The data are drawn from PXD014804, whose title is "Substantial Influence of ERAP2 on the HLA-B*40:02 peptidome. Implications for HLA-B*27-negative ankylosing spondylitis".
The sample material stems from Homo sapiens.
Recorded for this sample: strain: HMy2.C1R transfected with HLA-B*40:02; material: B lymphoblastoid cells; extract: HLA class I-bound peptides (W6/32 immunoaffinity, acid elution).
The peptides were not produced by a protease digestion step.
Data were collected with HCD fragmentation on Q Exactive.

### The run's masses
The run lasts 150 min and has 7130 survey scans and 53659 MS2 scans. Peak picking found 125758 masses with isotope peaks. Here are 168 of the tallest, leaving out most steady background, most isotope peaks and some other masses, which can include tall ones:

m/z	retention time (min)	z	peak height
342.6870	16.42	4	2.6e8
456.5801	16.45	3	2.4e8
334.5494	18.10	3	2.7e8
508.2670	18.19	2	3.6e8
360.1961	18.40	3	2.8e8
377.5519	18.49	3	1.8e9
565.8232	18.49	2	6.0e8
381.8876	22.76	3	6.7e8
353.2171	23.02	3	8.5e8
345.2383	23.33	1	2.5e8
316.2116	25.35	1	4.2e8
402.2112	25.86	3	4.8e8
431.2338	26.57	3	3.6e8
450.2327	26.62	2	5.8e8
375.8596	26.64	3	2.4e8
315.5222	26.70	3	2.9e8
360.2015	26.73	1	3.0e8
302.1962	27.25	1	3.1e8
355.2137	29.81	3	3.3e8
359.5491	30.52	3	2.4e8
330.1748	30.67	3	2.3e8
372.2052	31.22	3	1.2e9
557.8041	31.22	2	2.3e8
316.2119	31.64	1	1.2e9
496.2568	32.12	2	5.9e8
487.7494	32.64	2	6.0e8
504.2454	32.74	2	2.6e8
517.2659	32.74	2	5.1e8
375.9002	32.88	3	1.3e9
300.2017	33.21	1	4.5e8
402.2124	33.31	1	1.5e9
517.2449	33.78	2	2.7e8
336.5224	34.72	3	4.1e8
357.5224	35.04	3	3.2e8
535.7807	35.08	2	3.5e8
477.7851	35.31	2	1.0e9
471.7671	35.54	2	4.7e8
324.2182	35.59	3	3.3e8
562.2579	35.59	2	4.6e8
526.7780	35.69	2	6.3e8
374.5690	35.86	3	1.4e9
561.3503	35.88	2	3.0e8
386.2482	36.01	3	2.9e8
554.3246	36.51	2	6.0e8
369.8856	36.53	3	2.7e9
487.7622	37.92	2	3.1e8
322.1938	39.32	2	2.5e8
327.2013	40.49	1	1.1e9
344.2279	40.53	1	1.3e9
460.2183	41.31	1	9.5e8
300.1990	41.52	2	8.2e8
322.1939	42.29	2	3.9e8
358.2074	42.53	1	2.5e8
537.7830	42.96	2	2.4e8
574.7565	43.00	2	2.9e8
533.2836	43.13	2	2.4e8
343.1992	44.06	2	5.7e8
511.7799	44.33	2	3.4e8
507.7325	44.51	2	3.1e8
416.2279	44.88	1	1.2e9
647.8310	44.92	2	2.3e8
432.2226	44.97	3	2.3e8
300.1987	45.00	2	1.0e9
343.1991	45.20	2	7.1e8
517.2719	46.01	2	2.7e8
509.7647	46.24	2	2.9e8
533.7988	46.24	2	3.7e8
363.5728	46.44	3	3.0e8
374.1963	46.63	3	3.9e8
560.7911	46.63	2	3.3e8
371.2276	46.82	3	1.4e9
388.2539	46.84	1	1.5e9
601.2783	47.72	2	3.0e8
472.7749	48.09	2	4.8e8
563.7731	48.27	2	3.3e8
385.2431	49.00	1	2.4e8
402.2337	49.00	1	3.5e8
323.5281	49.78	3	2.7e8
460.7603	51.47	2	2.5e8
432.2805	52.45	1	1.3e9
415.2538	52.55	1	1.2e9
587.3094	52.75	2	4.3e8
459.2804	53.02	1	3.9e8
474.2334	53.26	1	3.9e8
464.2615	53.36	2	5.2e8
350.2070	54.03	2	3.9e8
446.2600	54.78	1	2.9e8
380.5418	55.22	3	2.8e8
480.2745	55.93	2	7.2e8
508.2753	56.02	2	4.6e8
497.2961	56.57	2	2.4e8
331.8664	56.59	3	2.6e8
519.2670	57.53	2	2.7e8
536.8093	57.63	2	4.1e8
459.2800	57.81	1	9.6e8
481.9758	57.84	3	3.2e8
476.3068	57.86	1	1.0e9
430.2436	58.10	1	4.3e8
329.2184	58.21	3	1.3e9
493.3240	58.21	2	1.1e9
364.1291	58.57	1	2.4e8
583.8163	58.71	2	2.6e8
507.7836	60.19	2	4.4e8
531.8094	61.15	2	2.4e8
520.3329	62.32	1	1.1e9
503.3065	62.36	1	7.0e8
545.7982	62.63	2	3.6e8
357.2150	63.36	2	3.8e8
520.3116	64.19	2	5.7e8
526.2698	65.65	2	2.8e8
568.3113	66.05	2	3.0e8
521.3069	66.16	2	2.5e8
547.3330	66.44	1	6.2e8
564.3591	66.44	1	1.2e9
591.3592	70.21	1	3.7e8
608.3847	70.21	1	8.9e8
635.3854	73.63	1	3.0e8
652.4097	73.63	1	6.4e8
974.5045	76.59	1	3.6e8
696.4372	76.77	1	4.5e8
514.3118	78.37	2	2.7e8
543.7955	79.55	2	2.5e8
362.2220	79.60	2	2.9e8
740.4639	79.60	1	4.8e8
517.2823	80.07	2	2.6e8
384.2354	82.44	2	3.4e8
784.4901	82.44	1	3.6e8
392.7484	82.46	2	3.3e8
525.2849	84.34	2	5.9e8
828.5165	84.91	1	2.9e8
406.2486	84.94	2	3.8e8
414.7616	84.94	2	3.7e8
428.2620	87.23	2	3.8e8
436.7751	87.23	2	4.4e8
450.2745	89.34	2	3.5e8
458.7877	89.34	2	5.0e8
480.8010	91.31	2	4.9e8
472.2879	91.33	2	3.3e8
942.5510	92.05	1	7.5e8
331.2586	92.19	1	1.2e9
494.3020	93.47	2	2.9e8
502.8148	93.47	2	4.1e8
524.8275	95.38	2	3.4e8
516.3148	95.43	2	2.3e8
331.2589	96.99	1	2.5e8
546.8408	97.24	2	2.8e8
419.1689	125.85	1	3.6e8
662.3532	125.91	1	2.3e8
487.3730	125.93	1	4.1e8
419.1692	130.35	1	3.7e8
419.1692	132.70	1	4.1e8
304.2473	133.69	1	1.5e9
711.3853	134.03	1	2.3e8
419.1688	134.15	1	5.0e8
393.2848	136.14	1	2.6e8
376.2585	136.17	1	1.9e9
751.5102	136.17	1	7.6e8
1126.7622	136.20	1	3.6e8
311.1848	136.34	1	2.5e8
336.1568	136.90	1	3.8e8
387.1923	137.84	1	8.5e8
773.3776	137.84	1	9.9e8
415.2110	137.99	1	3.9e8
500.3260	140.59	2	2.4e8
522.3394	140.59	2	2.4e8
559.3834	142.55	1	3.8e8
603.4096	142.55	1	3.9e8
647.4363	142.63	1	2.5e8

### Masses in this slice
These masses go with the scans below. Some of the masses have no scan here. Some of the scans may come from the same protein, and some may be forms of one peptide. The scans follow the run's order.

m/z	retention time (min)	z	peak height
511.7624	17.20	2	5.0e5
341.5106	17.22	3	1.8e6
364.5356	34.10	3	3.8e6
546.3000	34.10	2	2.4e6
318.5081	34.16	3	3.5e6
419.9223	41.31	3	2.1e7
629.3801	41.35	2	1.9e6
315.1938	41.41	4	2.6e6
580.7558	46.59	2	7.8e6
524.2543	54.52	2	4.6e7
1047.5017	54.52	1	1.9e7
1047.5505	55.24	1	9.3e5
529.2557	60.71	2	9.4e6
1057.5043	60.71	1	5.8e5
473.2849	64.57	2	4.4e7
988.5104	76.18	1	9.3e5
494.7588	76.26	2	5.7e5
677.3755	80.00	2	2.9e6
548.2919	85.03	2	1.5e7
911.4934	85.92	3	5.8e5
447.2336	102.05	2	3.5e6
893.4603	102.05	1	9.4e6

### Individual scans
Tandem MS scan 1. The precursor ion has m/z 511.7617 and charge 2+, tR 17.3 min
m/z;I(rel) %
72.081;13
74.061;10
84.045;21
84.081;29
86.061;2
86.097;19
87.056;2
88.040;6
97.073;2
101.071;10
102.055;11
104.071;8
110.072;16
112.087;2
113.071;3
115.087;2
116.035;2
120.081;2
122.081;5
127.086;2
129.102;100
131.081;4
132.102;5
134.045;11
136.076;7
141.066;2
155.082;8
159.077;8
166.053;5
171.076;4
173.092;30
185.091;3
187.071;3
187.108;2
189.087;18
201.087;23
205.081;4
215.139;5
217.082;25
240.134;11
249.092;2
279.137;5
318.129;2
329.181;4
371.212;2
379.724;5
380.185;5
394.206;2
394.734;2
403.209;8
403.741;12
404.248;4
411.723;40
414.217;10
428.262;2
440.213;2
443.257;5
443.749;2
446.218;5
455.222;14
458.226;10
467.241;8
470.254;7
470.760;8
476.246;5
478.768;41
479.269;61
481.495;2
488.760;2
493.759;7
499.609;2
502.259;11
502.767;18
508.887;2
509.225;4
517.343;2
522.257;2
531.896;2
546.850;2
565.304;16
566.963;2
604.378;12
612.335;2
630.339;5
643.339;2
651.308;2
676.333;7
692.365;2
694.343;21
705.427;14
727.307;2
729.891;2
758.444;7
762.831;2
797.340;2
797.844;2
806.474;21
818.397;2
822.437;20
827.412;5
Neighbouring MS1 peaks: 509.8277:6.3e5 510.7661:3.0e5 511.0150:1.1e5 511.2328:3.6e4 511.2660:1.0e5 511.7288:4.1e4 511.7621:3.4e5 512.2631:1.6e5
Peaks accounted for: y(1) = 132.102, y(2) = 279.137, y(3) = 380.185, y(5) = 565.304, y(6) = 694.343, y(7) = 822.437, y(7)++ = 411.723, y(8)++ = 476.246, b(2) = 201.087, b(3) = 329.181, b(4) = 458.226, b(6) = 643.339, b(8)++ = 446.218, y(2)-CH4SO = 215.139, y(6)-H2O = 676.333, y(7)-CH4SO = 758.444, y(7)-CH4SO++ = 379.724, y(7)-NH3++ = 403.209, y(8)-H2O++ = 467.241, b(4)-H2O = 440.213, a(2) = 173.092, precursor-H2O++ = 502.767, imm(T) = 74.061, imm(E-H2O) = 84.045, imm(K-NH3) = 84.081, imm(L/I) = 86.097, imm(E) = 102.055
Best candidate: AEKEGKTM[Oxidation]L - secure, 99%
Further peaks fit a co-eluting peptide: SETTSTRKI/2 at m/z 511.78, with b(2) = 217.082, b(3) = 318.129, y(4) = 517.343, y(5) = 604.378, y(6) = 705.427, y(7) = 806.474

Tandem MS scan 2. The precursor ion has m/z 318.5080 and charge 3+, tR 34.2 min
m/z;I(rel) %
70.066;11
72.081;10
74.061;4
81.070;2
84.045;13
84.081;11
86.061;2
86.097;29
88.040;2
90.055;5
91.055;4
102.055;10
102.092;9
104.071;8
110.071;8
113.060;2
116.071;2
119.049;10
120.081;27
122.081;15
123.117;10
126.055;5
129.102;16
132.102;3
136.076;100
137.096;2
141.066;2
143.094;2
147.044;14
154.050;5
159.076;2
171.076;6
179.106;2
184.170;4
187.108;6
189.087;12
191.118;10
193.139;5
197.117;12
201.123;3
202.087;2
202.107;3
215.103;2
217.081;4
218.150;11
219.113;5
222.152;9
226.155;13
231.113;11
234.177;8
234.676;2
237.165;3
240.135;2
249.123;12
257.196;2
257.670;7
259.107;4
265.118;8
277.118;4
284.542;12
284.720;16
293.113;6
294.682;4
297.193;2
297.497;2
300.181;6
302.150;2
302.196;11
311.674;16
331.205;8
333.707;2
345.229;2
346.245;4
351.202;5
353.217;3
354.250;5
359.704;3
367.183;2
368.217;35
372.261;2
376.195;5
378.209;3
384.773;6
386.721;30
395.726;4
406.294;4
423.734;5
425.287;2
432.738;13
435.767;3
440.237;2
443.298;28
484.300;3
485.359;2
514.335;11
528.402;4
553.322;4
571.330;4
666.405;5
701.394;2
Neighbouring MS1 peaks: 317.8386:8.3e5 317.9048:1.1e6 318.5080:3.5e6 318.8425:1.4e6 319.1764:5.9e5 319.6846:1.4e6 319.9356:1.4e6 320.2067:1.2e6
Peaks accounted for: y(1) = 90.055, y(2) = 218.150, y(3) = 346.245, y(4) = 443.298, y(4)++ = 222.152, y(5) = 514.335, y(5)++ = 257.670, y(6)++ = 331.205, y(7)++ = 395.726, b(2) = 293.113, b(7)++ = 432.738, y(2)-NH3 = 201.123, y(4)-H2O = 425.287, y(7)-H2O++ = 386.721, b(7)-H2O++ = 423.734, a(2) = 265.118, APK internal = 297.193, PKK internal = 354.250, imm(P) = 70.066, imm(E-H2O) = 84.045, imm(K-NH3) = 84.081, imm(E) = 102.055, imm(F) = 120.081, imm(Y) = 136.076
Best candidate: YEFAPKKA - secure, 99%

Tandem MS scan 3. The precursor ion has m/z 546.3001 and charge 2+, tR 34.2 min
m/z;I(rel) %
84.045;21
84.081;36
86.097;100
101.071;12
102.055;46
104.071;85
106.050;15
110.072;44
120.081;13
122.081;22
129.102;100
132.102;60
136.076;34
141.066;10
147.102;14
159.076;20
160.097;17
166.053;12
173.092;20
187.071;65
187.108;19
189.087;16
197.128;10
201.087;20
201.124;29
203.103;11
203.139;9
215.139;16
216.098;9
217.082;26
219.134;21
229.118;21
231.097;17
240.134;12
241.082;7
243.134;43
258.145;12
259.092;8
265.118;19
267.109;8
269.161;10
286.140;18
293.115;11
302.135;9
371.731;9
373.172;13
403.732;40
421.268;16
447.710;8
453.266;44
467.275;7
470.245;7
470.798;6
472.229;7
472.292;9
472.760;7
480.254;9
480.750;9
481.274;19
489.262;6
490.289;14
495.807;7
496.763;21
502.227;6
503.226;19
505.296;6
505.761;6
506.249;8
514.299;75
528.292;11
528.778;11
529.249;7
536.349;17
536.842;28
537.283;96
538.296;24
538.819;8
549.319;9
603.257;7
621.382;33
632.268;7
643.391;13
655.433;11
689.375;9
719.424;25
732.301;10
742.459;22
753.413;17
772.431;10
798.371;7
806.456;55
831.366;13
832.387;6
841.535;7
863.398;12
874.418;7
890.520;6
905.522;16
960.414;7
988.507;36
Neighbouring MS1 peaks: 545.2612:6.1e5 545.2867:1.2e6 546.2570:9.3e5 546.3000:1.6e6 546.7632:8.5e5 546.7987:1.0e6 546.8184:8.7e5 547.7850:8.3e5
Peaks accounted for: y(4) = 549.319, y(6) = 719.424, y(7) = 806.456, y(7)++ = 403.732, y(8) = 905.522, y(8)++ = 453.266, b(2) = 187.071, b(3) = 286.140, b(4) = 373.172, y(7)-CH4SO = 742.459, y(7)-CH4SO++ = 371.731, y(8)-CH4SO++ = 421.268, a(2) = 159.076, a(3) = 258.145, precursor-CH4SO++ = 514.299, imm(E-H2O) = 84.045, imm(K-NH3) = 84.081, imm(L/I) = 86.097, imm(E) = 102.055
Best candidate: GEVSGLM[Oxidation]RKV - probable, 90%

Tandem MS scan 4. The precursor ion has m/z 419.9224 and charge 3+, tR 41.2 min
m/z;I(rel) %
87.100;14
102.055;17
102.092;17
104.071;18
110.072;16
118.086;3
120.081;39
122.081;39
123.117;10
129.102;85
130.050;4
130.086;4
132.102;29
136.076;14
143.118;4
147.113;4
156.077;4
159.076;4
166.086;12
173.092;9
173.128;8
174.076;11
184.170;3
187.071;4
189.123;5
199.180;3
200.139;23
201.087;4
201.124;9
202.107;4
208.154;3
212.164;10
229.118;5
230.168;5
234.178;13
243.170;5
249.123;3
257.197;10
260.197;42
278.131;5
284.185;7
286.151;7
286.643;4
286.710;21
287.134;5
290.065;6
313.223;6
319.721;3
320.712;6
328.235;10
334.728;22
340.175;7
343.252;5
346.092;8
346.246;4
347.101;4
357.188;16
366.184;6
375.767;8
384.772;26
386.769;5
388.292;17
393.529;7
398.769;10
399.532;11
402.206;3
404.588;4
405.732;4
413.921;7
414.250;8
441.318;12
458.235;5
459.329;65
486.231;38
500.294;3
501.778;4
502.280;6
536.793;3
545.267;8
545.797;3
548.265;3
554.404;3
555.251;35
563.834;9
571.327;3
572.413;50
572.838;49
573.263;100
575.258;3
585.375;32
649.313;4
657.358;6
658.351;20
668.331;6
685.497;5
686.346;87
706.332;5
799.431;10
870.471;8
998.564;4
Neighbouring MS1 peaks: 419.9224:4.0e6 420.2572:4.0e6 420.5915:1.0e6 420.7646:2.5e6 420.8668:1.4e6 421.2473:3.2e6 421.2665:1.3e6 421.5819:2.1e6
Peaks accounted for: y(1) = 132.102, y(2) = 260.197, y(3) = 388.292, y(4) = 459.329, y(4)++ = 230.168, y(5) = 572.413, y(5)++ = 286.710, y(6) = 685.497, y(6)++ = 343.252, y(7)++ = 386.769, b(2) = 286.151, b(3) = 357.188, b(4) = 486.231, b(5) = 573.263, b(5)++ = 287.134, b(6) = 686.346, b(7) = 799.431, b(8) = 870.471, b(9) = 998.564, b(10)++ = 563.834, y(2)-NH3 = 243.170, y(4)-H2O = 441.318, b(5)-H2O = 555.251, b(5)-H2O++ = 278.131, b(6)-H2O = 668.331, a(4) = 458.235, a(5) = 545.267, a(6) = 658.351, precursor-H2O+++ = 413.921, precursor-NH3+++ = 414.250, EA-CO internal = 173.092, SL-CO internal = 173.128, AK internal = 200.139, EA internal = 201.087, SL internal = 201.124, KK internal = 257.197, IAK internal = 313.223, AKK internal = 328.235, imm(E) = 102.055
Best candidate: REAESLIAKKI - secure, 99%

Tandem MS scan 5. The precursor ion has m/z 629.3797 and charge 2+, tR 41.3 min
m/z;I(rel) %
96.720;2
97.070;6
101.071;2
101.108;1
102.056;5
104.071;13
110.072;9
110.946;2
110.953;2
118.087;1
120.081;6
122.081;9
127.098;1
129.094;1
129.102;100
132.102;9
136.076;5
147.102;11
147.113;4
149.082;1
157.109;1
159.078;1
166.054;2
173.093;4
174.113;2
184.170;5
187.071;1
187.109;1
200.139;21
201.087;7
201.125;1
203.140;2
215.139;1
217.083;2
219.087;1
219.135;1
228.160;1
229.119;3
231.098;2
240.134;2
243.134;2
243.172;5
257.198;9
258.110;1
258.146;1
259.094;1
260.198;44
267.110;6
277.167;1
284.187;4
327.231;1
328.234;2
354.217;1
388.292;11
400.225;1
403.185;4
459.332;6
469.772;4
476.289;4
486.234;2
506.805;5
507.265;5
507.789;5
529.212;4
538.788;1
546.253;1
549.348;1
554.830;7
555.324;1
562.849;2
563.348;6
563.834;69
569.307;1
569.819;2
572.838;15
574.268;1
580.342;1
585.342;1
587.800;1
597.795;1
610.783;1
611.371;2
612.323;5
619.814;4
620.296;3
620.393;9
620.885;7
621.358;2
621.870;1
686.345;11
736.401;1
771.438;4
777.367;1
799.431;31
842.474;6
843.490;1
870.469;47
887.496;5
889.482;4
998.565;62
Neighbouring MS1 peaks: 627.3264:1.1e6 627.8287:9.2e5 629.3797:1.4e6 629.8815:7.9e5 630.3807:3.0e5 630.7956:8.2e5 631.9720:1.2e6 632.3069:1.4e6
Same neutral mass as scan 4, in a different charge state and at about the same time. Shared peaks include that scan's b(7), b(8), b(9), b(10)++, y(1), y(2), y(3) and y(4).
Peaks accounted for: y(1) = 132.102, y(2) = 260.198, y(3) = 388.292, y(4) = 459.332, b(4) = 486.234, b(6) = 686.345, b(7) = 799.431, b(7)++ = 400.225, b(8) = 870.469, b(9) = 998.565, b(10)++ = 563.834, y(2)-NH3 = 243.172, b(10)-H2O++ = 554.830, b(10)-NH3++ = 555.324, a(7) = 771.438, a(8) = 842.474, EA-CO internal = 173.093, AK internal = 200.139, EA internal = 201.087, SL internal = 201.125, ES internal = 217.083, KK internal = 257.198, AKK internal = 328.234, imm(K) = 101.108, imm(E) = 102.056
Best candidate: REAESLIAKKI - secure, 99%

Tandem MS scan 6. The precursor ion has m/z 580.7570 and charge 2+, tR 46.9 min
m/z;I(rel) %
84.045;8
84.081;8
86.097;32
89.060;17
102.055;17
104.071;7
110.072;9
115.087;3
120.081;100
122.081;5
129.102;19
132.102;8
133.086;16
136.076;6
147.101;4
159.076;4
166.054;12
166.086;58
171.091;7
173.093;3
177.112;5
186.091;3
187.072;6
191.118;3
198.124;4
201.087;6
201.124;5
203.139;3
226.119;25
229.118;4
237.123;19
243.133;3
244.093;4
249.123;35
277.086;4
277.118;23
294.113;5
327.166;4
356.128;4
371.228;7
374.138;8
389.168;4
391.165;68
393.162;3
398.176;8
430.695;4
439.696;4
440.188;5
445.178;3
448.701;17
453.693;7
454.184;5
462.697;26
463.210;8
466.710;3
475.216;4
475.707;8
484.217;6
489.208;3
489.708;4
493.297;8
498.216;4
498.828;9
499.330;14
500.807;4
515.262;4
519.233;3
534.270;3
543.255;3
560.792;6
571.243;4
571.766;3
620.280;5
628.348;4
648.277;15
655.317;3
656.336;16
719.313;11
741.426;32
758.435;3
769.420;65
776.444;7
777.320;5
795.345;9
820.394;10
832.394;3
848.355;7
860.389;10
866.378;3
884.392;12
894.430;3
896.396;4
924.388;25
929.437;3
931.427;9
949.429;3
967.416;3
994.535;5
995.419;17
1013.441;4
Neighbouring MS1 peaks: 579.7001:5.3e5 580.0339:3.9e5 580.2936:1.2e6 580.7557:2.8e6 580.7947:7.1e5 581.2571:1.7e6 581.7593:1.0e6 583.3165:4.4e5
Peaks accounted for: y(1) = 166.086, y(2) = 237.123, y(7) = 884.392, y(8) = 1013.441, b(2) = 277.118, b(4) = 534.270, b(6) = 795.345, b(6)++ = 398.176, b(7) = 924.388, b(7)++ = 462.697, b(8) = 995.419, b(8)++ = 498.216, y(7)-CH4SO = 820.394, y(7)-H2O = 866.378, b(6)-H2O++ = 389.168, b(7)-CH4SO = 860.389, b(7)-H2O++ = 453.693, b(7)-NH3++ = 454.184, b(8)-CH4SO = 931.427, b(8)-H2O++ = 489.208, b(8)-NH3++ = 489.708, a(2) = 249.123, a(7) = 896.396, TRM[Oxidation]N internal = 519.233, imm(E-H2O) = 84.045, imm(E) = 102.055, imm(F) = 120.081
Best candidate: FETRM[Oxidation]NEAF - secure, 99%
Further peaks fit a co-eluting peptide: REEQLIPQM[Oxidation]/2 at m/z 580.29, with y(1) = 166.054, y(2) = 294.113, y(3) = 391.165, b(4) = 543.255, b(5) = 656.336, b(6) = 769.420, b(8) = 994.535

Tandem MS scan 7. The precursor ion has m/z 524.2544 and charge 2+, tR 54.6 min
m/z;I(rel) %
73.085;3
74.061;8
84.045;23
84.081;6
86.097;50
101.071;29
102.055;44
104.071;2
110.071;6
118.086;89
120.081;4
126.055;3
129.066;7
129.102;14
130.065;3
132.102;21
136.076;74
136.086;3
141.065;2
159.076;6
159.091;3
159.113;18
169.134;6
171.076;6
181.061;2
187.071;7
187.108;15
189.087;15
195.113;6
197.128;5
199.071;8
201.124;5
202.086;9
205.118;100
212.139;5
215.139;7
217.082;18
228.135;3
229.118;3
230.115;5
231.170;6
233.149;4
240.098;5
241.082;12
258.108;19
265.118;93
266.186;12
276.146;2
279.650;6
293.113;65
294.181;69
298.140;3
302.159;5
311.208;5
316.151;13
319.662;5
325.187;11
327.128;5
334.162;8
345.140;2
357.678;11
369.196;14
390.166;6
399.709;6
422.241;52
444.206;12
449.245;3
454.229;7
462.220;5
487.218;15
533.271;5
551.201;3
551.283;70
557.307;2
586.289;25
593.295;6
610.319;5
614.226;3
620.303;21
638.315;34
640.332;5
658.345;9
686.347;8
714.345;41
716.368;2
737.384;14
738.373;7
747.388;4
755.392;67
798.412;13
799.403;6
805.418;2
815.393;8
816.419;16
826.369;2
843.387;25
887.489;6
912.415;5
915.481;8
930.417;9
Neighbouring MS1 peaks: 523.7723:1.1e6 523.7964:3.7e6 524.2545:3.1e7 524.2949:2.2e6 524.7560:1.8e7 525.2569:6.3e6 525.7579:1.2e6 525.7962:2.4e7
Peaks accounted for: y(1) = 118.086, y(2) = 205.118, y(3) = 334.162, y(4) = 462.220, y(6) = 658.345, y(7) = 755.392, b(2) = 293.113, b(3) = 390.166, b(4) = 487.218, b(5) = 586.289, b(6) = 714.345, b(7) = 843.387, b(8) = 930.417, y(2)-H2O = 187.108, y(3)-H2O = 316.151, y(4)-H2O = 444.206, y(6)-H2O = 640.332, y(7)-H2O = 737.384, y(7)-NH3 = 738.373, b(7)-NH3 = 826.369, b(8)-H2O = 912.415, a(2) = 265.118, a(6) = 686.347, a(7) = 815.393, PV-CO internal = 169.134, ES-CO internal = 189.087, PP internal = 195.113, PV internal = 197.128, ES-H2O internal = 199.071, ES internal = 217.082, VQ internal = 228.135, QE-CO internal = 230.115, QE-H2O internal = 240.098, QE internal = 258.108, PPV internal = 294.181, PVQ internal = 325.187, QES-H2O internal = 327.128, QES internal = 345.140, PPVQ internal = 422.241, PVQE internal = 454.229, PPVQE internal = 551.283, PPVQES internal = 638.315, imm(E-H2O) = 84.045, imm(Q) = 101.071, imm(E) = 102.055, imm(Y) = 136.076
Best candidate: YEPPVQESV - secure, 99%

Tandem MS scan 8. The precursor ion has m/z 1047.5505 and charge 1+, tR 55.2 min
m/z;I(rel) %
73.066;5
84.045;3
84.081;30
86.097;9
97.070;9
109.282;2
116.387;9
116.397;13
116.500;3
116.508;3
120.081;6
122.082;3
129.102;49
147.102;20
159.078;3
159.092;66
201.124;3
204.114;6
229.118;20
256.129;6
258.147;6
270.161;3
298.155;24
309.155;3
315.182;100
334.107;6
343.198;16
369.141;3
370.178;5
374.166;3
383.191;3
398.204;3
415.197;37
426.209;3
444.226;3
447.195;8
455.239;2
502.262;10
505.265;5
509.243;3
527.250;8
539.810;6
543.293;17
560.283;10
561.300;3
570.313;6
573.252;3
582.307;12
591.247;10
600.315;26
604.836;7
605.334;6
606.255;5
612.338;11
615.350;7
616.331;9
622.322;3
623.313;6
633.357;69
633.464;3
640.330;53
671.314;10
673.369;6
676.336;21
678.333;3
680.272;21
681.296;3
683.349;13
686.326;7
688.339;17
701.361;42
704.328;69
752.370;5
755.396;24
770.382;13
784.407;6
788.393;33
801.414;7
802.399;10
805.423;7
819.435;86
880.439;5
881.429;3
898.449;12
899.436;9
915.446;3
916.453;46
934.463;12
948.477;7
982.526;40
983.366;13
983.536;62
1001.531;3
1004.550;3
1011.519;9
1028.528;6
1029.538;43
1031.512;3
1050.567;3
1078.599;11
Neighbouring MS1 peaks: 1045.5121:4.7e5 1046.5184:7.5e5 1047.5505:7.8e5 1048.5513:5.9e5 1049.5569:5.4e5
Peaks accounted for: y(5) = 505.265, y(6) = 633.357, y(7) = 819.435, y(8) = 948.477, b(2) = 229.118, b(3) = 415.197, b(4) = 543.293, b(5) = 600.315, b(6) = 701.361, b(7) = 788.393, b(8) = 916.453, y(6)-H2O = 615.350, y(6)-NH3 = 616.331, b(5)-H2O = 582.307, b(6)-H2O = 683.349, b(7)-H2O = 770.382, b(8)-H2O = 898.449, a(2) = 201.124, a(6) = 673.369, precursor-H2O = 1029.538, WK internal = 315.182, GTSQ internal = 374.166, EWK internal = 444.226, imm(E-H2O) = 84.045, imm(K-NH3) = 84.081, imm(L/I) = 86.097, imm(W) = 159.092
Best candidate: VEWKGTSQL - secure, 99%

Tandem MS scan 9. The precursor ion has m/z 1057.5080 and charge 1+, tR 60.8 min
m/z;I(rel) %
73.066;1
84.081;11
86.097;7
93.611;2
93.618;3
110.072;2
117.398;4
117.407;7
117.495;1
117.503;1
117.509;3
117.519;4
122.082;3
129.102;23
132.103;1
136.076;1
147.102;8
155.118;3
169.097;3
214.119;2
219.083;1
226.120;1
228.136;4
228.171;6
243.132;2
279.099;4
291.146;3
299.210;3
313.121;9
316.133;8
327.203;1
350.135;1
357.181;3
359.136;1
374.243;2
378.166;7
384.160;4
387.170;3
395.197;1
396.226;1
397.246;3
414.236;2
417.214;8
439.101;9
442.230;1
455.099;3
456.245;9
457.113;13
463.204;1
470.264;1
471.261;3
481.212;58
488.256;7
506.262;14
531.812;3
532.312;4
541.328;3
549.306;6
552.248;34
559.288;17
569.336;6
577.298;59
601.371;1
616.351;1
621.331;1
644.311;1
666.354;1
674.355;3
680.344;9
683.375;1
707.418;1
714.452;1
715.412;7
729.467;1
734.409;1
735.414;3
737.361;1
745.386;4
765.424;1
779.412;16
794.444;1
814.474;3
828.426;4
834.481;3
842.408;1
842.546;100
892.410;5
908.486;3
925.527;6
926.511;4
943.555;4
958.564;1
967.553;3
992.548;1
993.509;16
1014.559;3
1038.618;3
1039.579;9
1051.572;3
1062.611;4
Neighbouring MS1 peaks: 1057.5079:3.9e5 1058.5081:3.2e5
Peaks accounted for: y(2) = 313.121, y(3) = 384.160, y(4) = 481.212, y(5) = 552.248, y(6) = 680.344, y(7) = 779.412, b(2) = 279.099, b(3) = 378.166, b(4) = 506.262, b(5) = 577.298, b(6) = 674.355, b(7) = 745.386, b(8) = 892.410, y(4)-CH4SO = 417.214, y(4)-H2O = 463.204, y(7)-CH4SO = 715.412, b(4)-H2O = 488.256, b(5)-H2O = 559.288, b(8)-CH4SO = 828.426, a(5) = 549.306, precursor-CH4SO = 993.509, VKA internal = 299.210, PAM[Oxidation] internal = 316.133, APAM[Oxidation] internal = 387.170, DVKA internal = 414.236, imm(K-NH3) = 84.081, imm(Y) = 136.076
Best candidate: YDVKAPAM[Oxidation]F - secure, 99%

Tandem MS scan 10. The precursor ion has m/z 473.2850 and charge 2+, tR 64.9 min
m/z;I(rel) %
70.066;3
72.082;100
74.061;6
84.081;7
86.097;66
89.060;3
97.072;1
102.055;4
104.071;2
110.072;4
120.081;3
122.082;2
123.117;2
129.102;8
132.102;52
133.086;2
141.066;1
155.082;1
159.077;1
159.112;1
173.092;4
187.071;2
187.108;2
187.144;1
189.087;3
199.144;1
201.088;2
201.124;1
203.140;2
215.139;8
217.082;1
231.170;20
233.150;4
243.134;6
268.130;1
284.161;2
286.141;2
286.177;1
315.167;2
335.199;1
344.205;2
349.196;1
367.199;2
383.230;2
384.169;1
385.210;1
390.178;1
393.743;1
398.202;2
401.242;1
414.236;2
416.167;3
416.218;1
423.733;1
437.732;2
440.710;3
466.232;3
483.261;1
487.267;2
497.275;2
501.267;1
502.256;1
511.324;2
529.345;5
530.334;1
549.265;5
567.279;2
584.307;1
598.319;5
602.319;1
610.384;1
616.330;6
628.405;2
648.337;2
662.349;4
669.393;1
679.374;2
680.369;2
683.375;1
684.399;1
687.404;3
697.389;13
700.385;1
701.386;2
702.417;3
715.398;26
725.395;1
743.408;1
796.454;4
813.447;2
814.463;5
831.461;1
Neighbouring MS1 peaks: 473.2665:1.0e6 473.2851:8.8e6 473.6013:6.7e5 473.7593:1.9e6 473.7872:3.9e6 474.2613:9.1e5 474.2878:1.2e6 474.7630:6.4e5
Peaks accounted for: nothing assigned
Best candidate: none found

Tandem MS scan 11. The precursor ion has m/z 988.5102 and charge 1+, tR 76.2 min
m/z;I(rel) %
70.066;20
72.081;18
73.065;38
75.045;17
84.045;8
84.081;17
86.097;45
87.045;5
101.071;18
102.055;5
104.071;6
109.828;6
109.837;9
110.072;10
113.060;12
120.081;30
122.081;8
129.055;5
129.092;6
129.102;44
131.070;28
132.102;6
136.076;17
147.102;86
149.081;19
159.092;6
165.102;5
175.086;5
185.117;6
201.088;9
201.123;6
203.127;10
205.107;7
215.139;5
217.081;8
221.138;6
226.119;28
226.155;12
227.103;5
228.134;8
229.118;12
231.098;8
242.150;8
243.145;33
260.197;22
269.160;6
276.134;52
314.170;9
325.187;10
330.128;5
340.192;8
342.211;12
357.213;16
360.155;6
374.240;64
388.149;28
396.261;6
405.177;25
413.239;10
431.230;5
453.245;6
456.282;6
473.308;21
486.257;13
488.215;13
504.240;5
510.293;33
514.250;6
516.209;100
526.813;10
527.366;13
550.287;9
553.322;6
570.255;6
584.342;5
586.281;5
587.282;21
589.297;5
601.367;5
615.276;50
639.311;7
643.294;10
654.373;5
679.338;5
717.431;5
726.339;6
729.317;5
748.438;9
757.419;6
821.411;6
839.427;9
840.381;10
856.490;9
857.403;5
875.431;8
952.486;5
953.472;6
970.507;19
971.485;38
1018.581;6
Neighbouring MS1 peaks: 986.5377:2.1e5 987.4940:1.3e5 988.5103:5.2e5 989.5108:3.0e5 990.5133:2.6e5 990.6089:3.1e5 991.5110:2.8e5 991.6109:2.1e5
Peaks accounted for: y(1) = 132.102, y(2) = 260.197, y(3) = 374.240, y(4) = 473.308, y(5) = 601.367, y(6) = 748.438, b(3) = 388.149, b(4) = 516.209, b(5) = 615.276, b(6) = 729.317, y(4)-NH3 = 456.282, y(5)-NH3 = 584.342, b(7)-NH3 = 840.381, a(1) = 84.045, a(3) = 360.155, a(4) = 488.215, a(5) = 587.282, precursor-H2O = 970.507, precursor-NH3 = 971.485, VNK internal = 342.211, EFQ internal = 405.177, imm(V) = 72.081, imm(K-NH3) = 84.081, imm(L/I) = 86.097, imm(Q) = 101.071, imm(E) = 102.055, imm(F) = 120.081
Best candidate: [Gln->pyro-Glu]-QEFQVNKL - secure, 99%

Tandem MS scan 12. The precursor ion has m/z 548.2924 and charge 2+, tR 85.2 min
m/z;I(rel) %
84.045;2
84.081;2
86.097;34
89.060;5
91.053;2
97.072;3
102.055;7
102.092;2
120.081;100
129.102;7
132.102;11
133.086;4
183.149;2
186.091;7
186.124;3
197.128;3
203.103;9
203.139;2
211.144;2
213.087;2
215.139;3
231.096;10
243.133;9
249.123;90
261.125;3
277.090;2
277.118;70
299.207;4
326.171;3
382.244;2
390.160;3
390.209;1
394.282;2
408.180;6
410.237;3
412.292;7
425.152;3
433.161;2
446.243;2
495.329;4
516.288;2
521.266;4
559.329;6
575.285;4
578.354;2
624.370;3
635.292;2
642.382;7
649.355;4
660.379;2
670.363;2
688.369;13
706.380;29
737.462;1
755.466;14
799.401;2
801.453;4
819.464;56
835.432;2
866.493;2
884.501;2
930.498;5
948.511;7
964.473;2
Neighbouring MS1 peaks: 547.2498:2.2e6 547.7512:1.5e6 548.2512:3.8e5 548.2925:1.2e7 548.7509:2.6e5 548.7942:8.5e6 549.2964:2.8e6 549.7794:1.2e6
Peaks accounted for: y(1) = 132.102, y(3) = 408.180, y(4) = 521.266, y(5) = 649.355, y(6) = 706.380, y(7) = 819.464, y(7)++ = 410.237, y(8) = 948.511, b(2) = 277.118, b(3) = 390.209, b(7) = 835.432, b(8) = 964.473, y(2)-H2O = 243.133, y(6)-CH4SO = 642.382, y(6)-H2O = 688.369, y(7)-CH4SO = 755.466, y(7)-H2O = 801.453, y(8)-H2O = 930.498, a(2) = 249.123, precursor-CH4SO++ = 516.288, GK internal = 186.124, LM[Oxidation] internal = 261.125, LGK internal = 299.207, LGKL internal = 412.292, GKLM[Oxidation] internal = 446.243, imm(E-H2O) = 84.045, imm(K-NH3) = 84.081, imm(L/I) = 86.097, imm(E) = 102.055, imm(F) = 120.081
Best candidate: FELGKLM[Oxidation]EL - secure, 99%

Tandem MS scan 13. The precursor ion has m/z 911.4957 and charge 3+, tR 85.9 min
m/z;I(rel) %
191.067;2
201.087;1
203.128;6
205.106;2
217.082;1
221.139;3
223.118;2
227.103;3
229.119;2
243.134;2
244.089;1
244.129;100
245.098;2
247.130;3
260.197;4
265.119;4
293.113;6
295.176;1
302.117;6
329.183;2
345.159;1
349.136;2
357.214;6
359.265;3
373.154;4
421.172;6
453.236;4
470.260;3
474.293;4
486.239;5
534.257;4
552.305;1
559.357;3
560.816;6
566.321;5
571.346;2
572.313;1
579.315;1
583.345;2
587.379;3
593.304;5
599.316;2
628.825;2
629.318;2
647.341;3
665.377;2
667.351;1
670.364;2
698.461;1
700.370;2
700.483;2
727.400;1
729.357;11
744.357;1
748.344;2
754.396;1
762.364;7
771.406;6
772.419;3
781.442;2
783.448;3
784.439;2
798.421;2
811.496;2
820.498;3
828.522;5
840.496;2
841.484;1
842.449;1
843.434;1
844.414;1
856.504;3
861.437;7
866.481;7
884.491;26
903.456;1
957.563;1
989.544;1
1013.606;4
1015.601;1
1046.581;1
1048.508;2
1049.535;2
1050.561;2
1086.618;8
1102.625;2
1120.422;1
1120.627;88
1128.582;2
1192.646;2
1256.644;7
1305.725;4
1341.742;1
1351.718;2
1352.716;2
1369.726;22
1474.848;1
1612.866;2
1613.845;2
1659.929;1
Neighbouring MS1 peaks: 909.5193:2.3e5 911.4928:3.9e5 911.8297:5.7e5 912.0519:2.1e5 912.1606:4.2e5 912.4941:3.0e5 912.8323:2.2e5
Peaks accounted for: nothing assigned
Best candidate: not identified

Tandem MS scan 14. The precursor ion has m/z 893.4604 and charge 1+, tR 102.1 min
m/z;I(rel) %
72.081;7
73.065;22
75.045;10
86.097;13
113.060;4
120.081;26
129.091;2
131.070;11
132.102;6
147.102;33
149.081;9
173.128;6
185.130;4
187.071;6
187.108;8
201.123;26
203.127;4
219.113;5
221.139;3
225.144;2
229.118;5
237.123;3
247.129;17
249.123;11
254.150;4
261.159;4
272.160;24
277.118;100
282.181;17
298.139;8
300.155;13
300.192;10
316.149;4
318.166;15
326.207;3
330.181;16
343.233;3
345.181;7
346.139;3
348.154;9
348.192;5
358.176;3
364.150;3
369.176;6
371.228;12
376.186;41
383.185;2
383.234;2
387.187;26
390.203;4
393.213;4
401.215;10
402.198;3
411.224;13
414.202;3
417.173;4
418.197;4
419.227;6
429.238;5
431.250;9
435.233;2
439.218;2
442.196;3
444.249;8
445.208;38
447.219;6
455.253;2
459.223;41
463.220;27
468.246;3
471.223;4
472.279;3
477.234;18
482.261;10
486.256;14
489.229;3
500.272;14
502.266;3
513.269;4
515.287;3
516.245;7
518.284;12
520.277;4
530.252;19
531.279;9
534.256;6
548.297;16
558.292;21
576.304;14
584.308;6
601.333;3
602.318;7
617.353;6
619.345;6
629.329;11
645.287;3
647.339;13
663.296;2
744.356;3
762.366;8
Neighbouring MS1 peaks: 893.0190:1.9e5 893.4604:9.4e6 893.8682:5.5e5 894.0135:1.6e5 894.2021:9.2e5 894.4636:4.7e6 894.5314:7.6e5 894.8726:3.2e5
Peaks accounted for: y(1) = 132.102, y(2) = 247.129, y(3) = 318.166, y(4) = 431.250, y(5) = 518.284, y(6) = 617.353, b(2) = 277.118, b(3) = 376.186, b(4) = 463.220, b(5) = 576.304, b(6) = 647.339, b(7) = 762.366, y(2)-H2O = 229.118, y(3)-H2O = 300.155, y(5)-H2O = 500.272, b(4)-H2O = 445.208, b(5)-H2O = 558.292, b(6)-H2O = 629.329, b(7)-H2O = 744.356, a(2) = 249.123, a(3) = 348.192, a(6) = 619.345, SL-CO internal = 173.128, AD internal = 187.071, VS internal = 187.108, SL internal = 201.123, SLA-H2O internal = 254.150, SLA internal = 272.160, VSL-H2O internal = 282.181, EVS-H2O internal = 298.139, VSL internal = 300.192, EVS internal = 316.149, VSLA internal = 371.228, SLAD internal = 387.187, imm(V) = 72.081, imm(L/I) = 86.097, imm(F) = 120.081
Best candidate: FEVSLADL - secure, 99%

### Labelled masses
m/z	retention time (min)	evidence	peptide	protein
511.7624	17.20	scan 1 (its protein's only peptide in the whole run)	AEKEGKTM[Oxidation]L	ZNF654 (rests on one peptide)
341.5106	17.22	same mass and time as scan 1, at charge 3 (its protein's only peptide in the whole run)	AEKEGKTM[Oxidation]L	ZNF654 (rests on one peptide)
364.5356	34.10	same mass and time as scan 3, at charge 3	GEVSGLM[Oxidation]RKV	TRIM28
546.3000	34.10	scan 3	GEVSGLM[Oxidation]RKV	TRIM28
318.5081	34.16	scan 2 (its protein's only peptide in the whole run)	YEFAPKKA	REXO2 (rests on one peptide)
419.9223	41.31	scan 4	REAESLIAKKI	CCT2
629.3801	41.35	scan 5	REAESLIAKKI	CCT2
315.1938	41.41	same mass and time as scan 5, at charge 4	REAESLIAKKI	CCT2
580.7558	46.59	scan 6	FETRM[Oxidation]NEAF	TRIM28
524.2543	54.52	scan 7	YEPPVQESV	RPS3A
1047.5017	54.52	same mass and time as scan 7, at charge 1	YEPPVQESV	RPS3A
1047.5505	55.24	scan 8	VEWKGTSQL	RNF135
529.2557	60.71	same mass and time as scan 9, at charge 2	YDVKAPAM[Oxidation]F	RPS3A
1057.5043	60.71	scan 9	YDVKAPAM[Oxidation]F	RPS3A
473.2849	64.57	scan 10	not assigned	-
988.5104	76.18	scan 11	[Gln->pyro-Glu]-QEFQVNKL	CCDC6
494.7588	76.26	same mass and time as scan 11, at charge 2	[Gln->pyro-Glu]-QEFQVNKL	CCDC6
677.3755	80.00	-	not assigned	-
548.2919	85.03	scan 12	FELGKLM[Oxidation]EL	RPS3A
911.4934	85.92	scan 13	not assigned	-
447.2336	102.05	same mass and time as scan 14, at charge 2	FEVSLADL	RPS3A
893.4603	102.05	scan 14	FEVSLADL	RPS3A

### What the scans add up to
- Scans 3 and 6: 2 peptides of Transcription intermediary factor 1-beta (TRIM28, Q13263). These scans cover residues 476-485 and 792-800 of its 835 residues.
- Scans 7, 9, 12 and 14: 4 peptides of Small ribosomal subunit protein eS1 (RPS3A, P61247). These scans cover residues 31-39, 67-74, 223-231 and 256-264 of its 264 residues.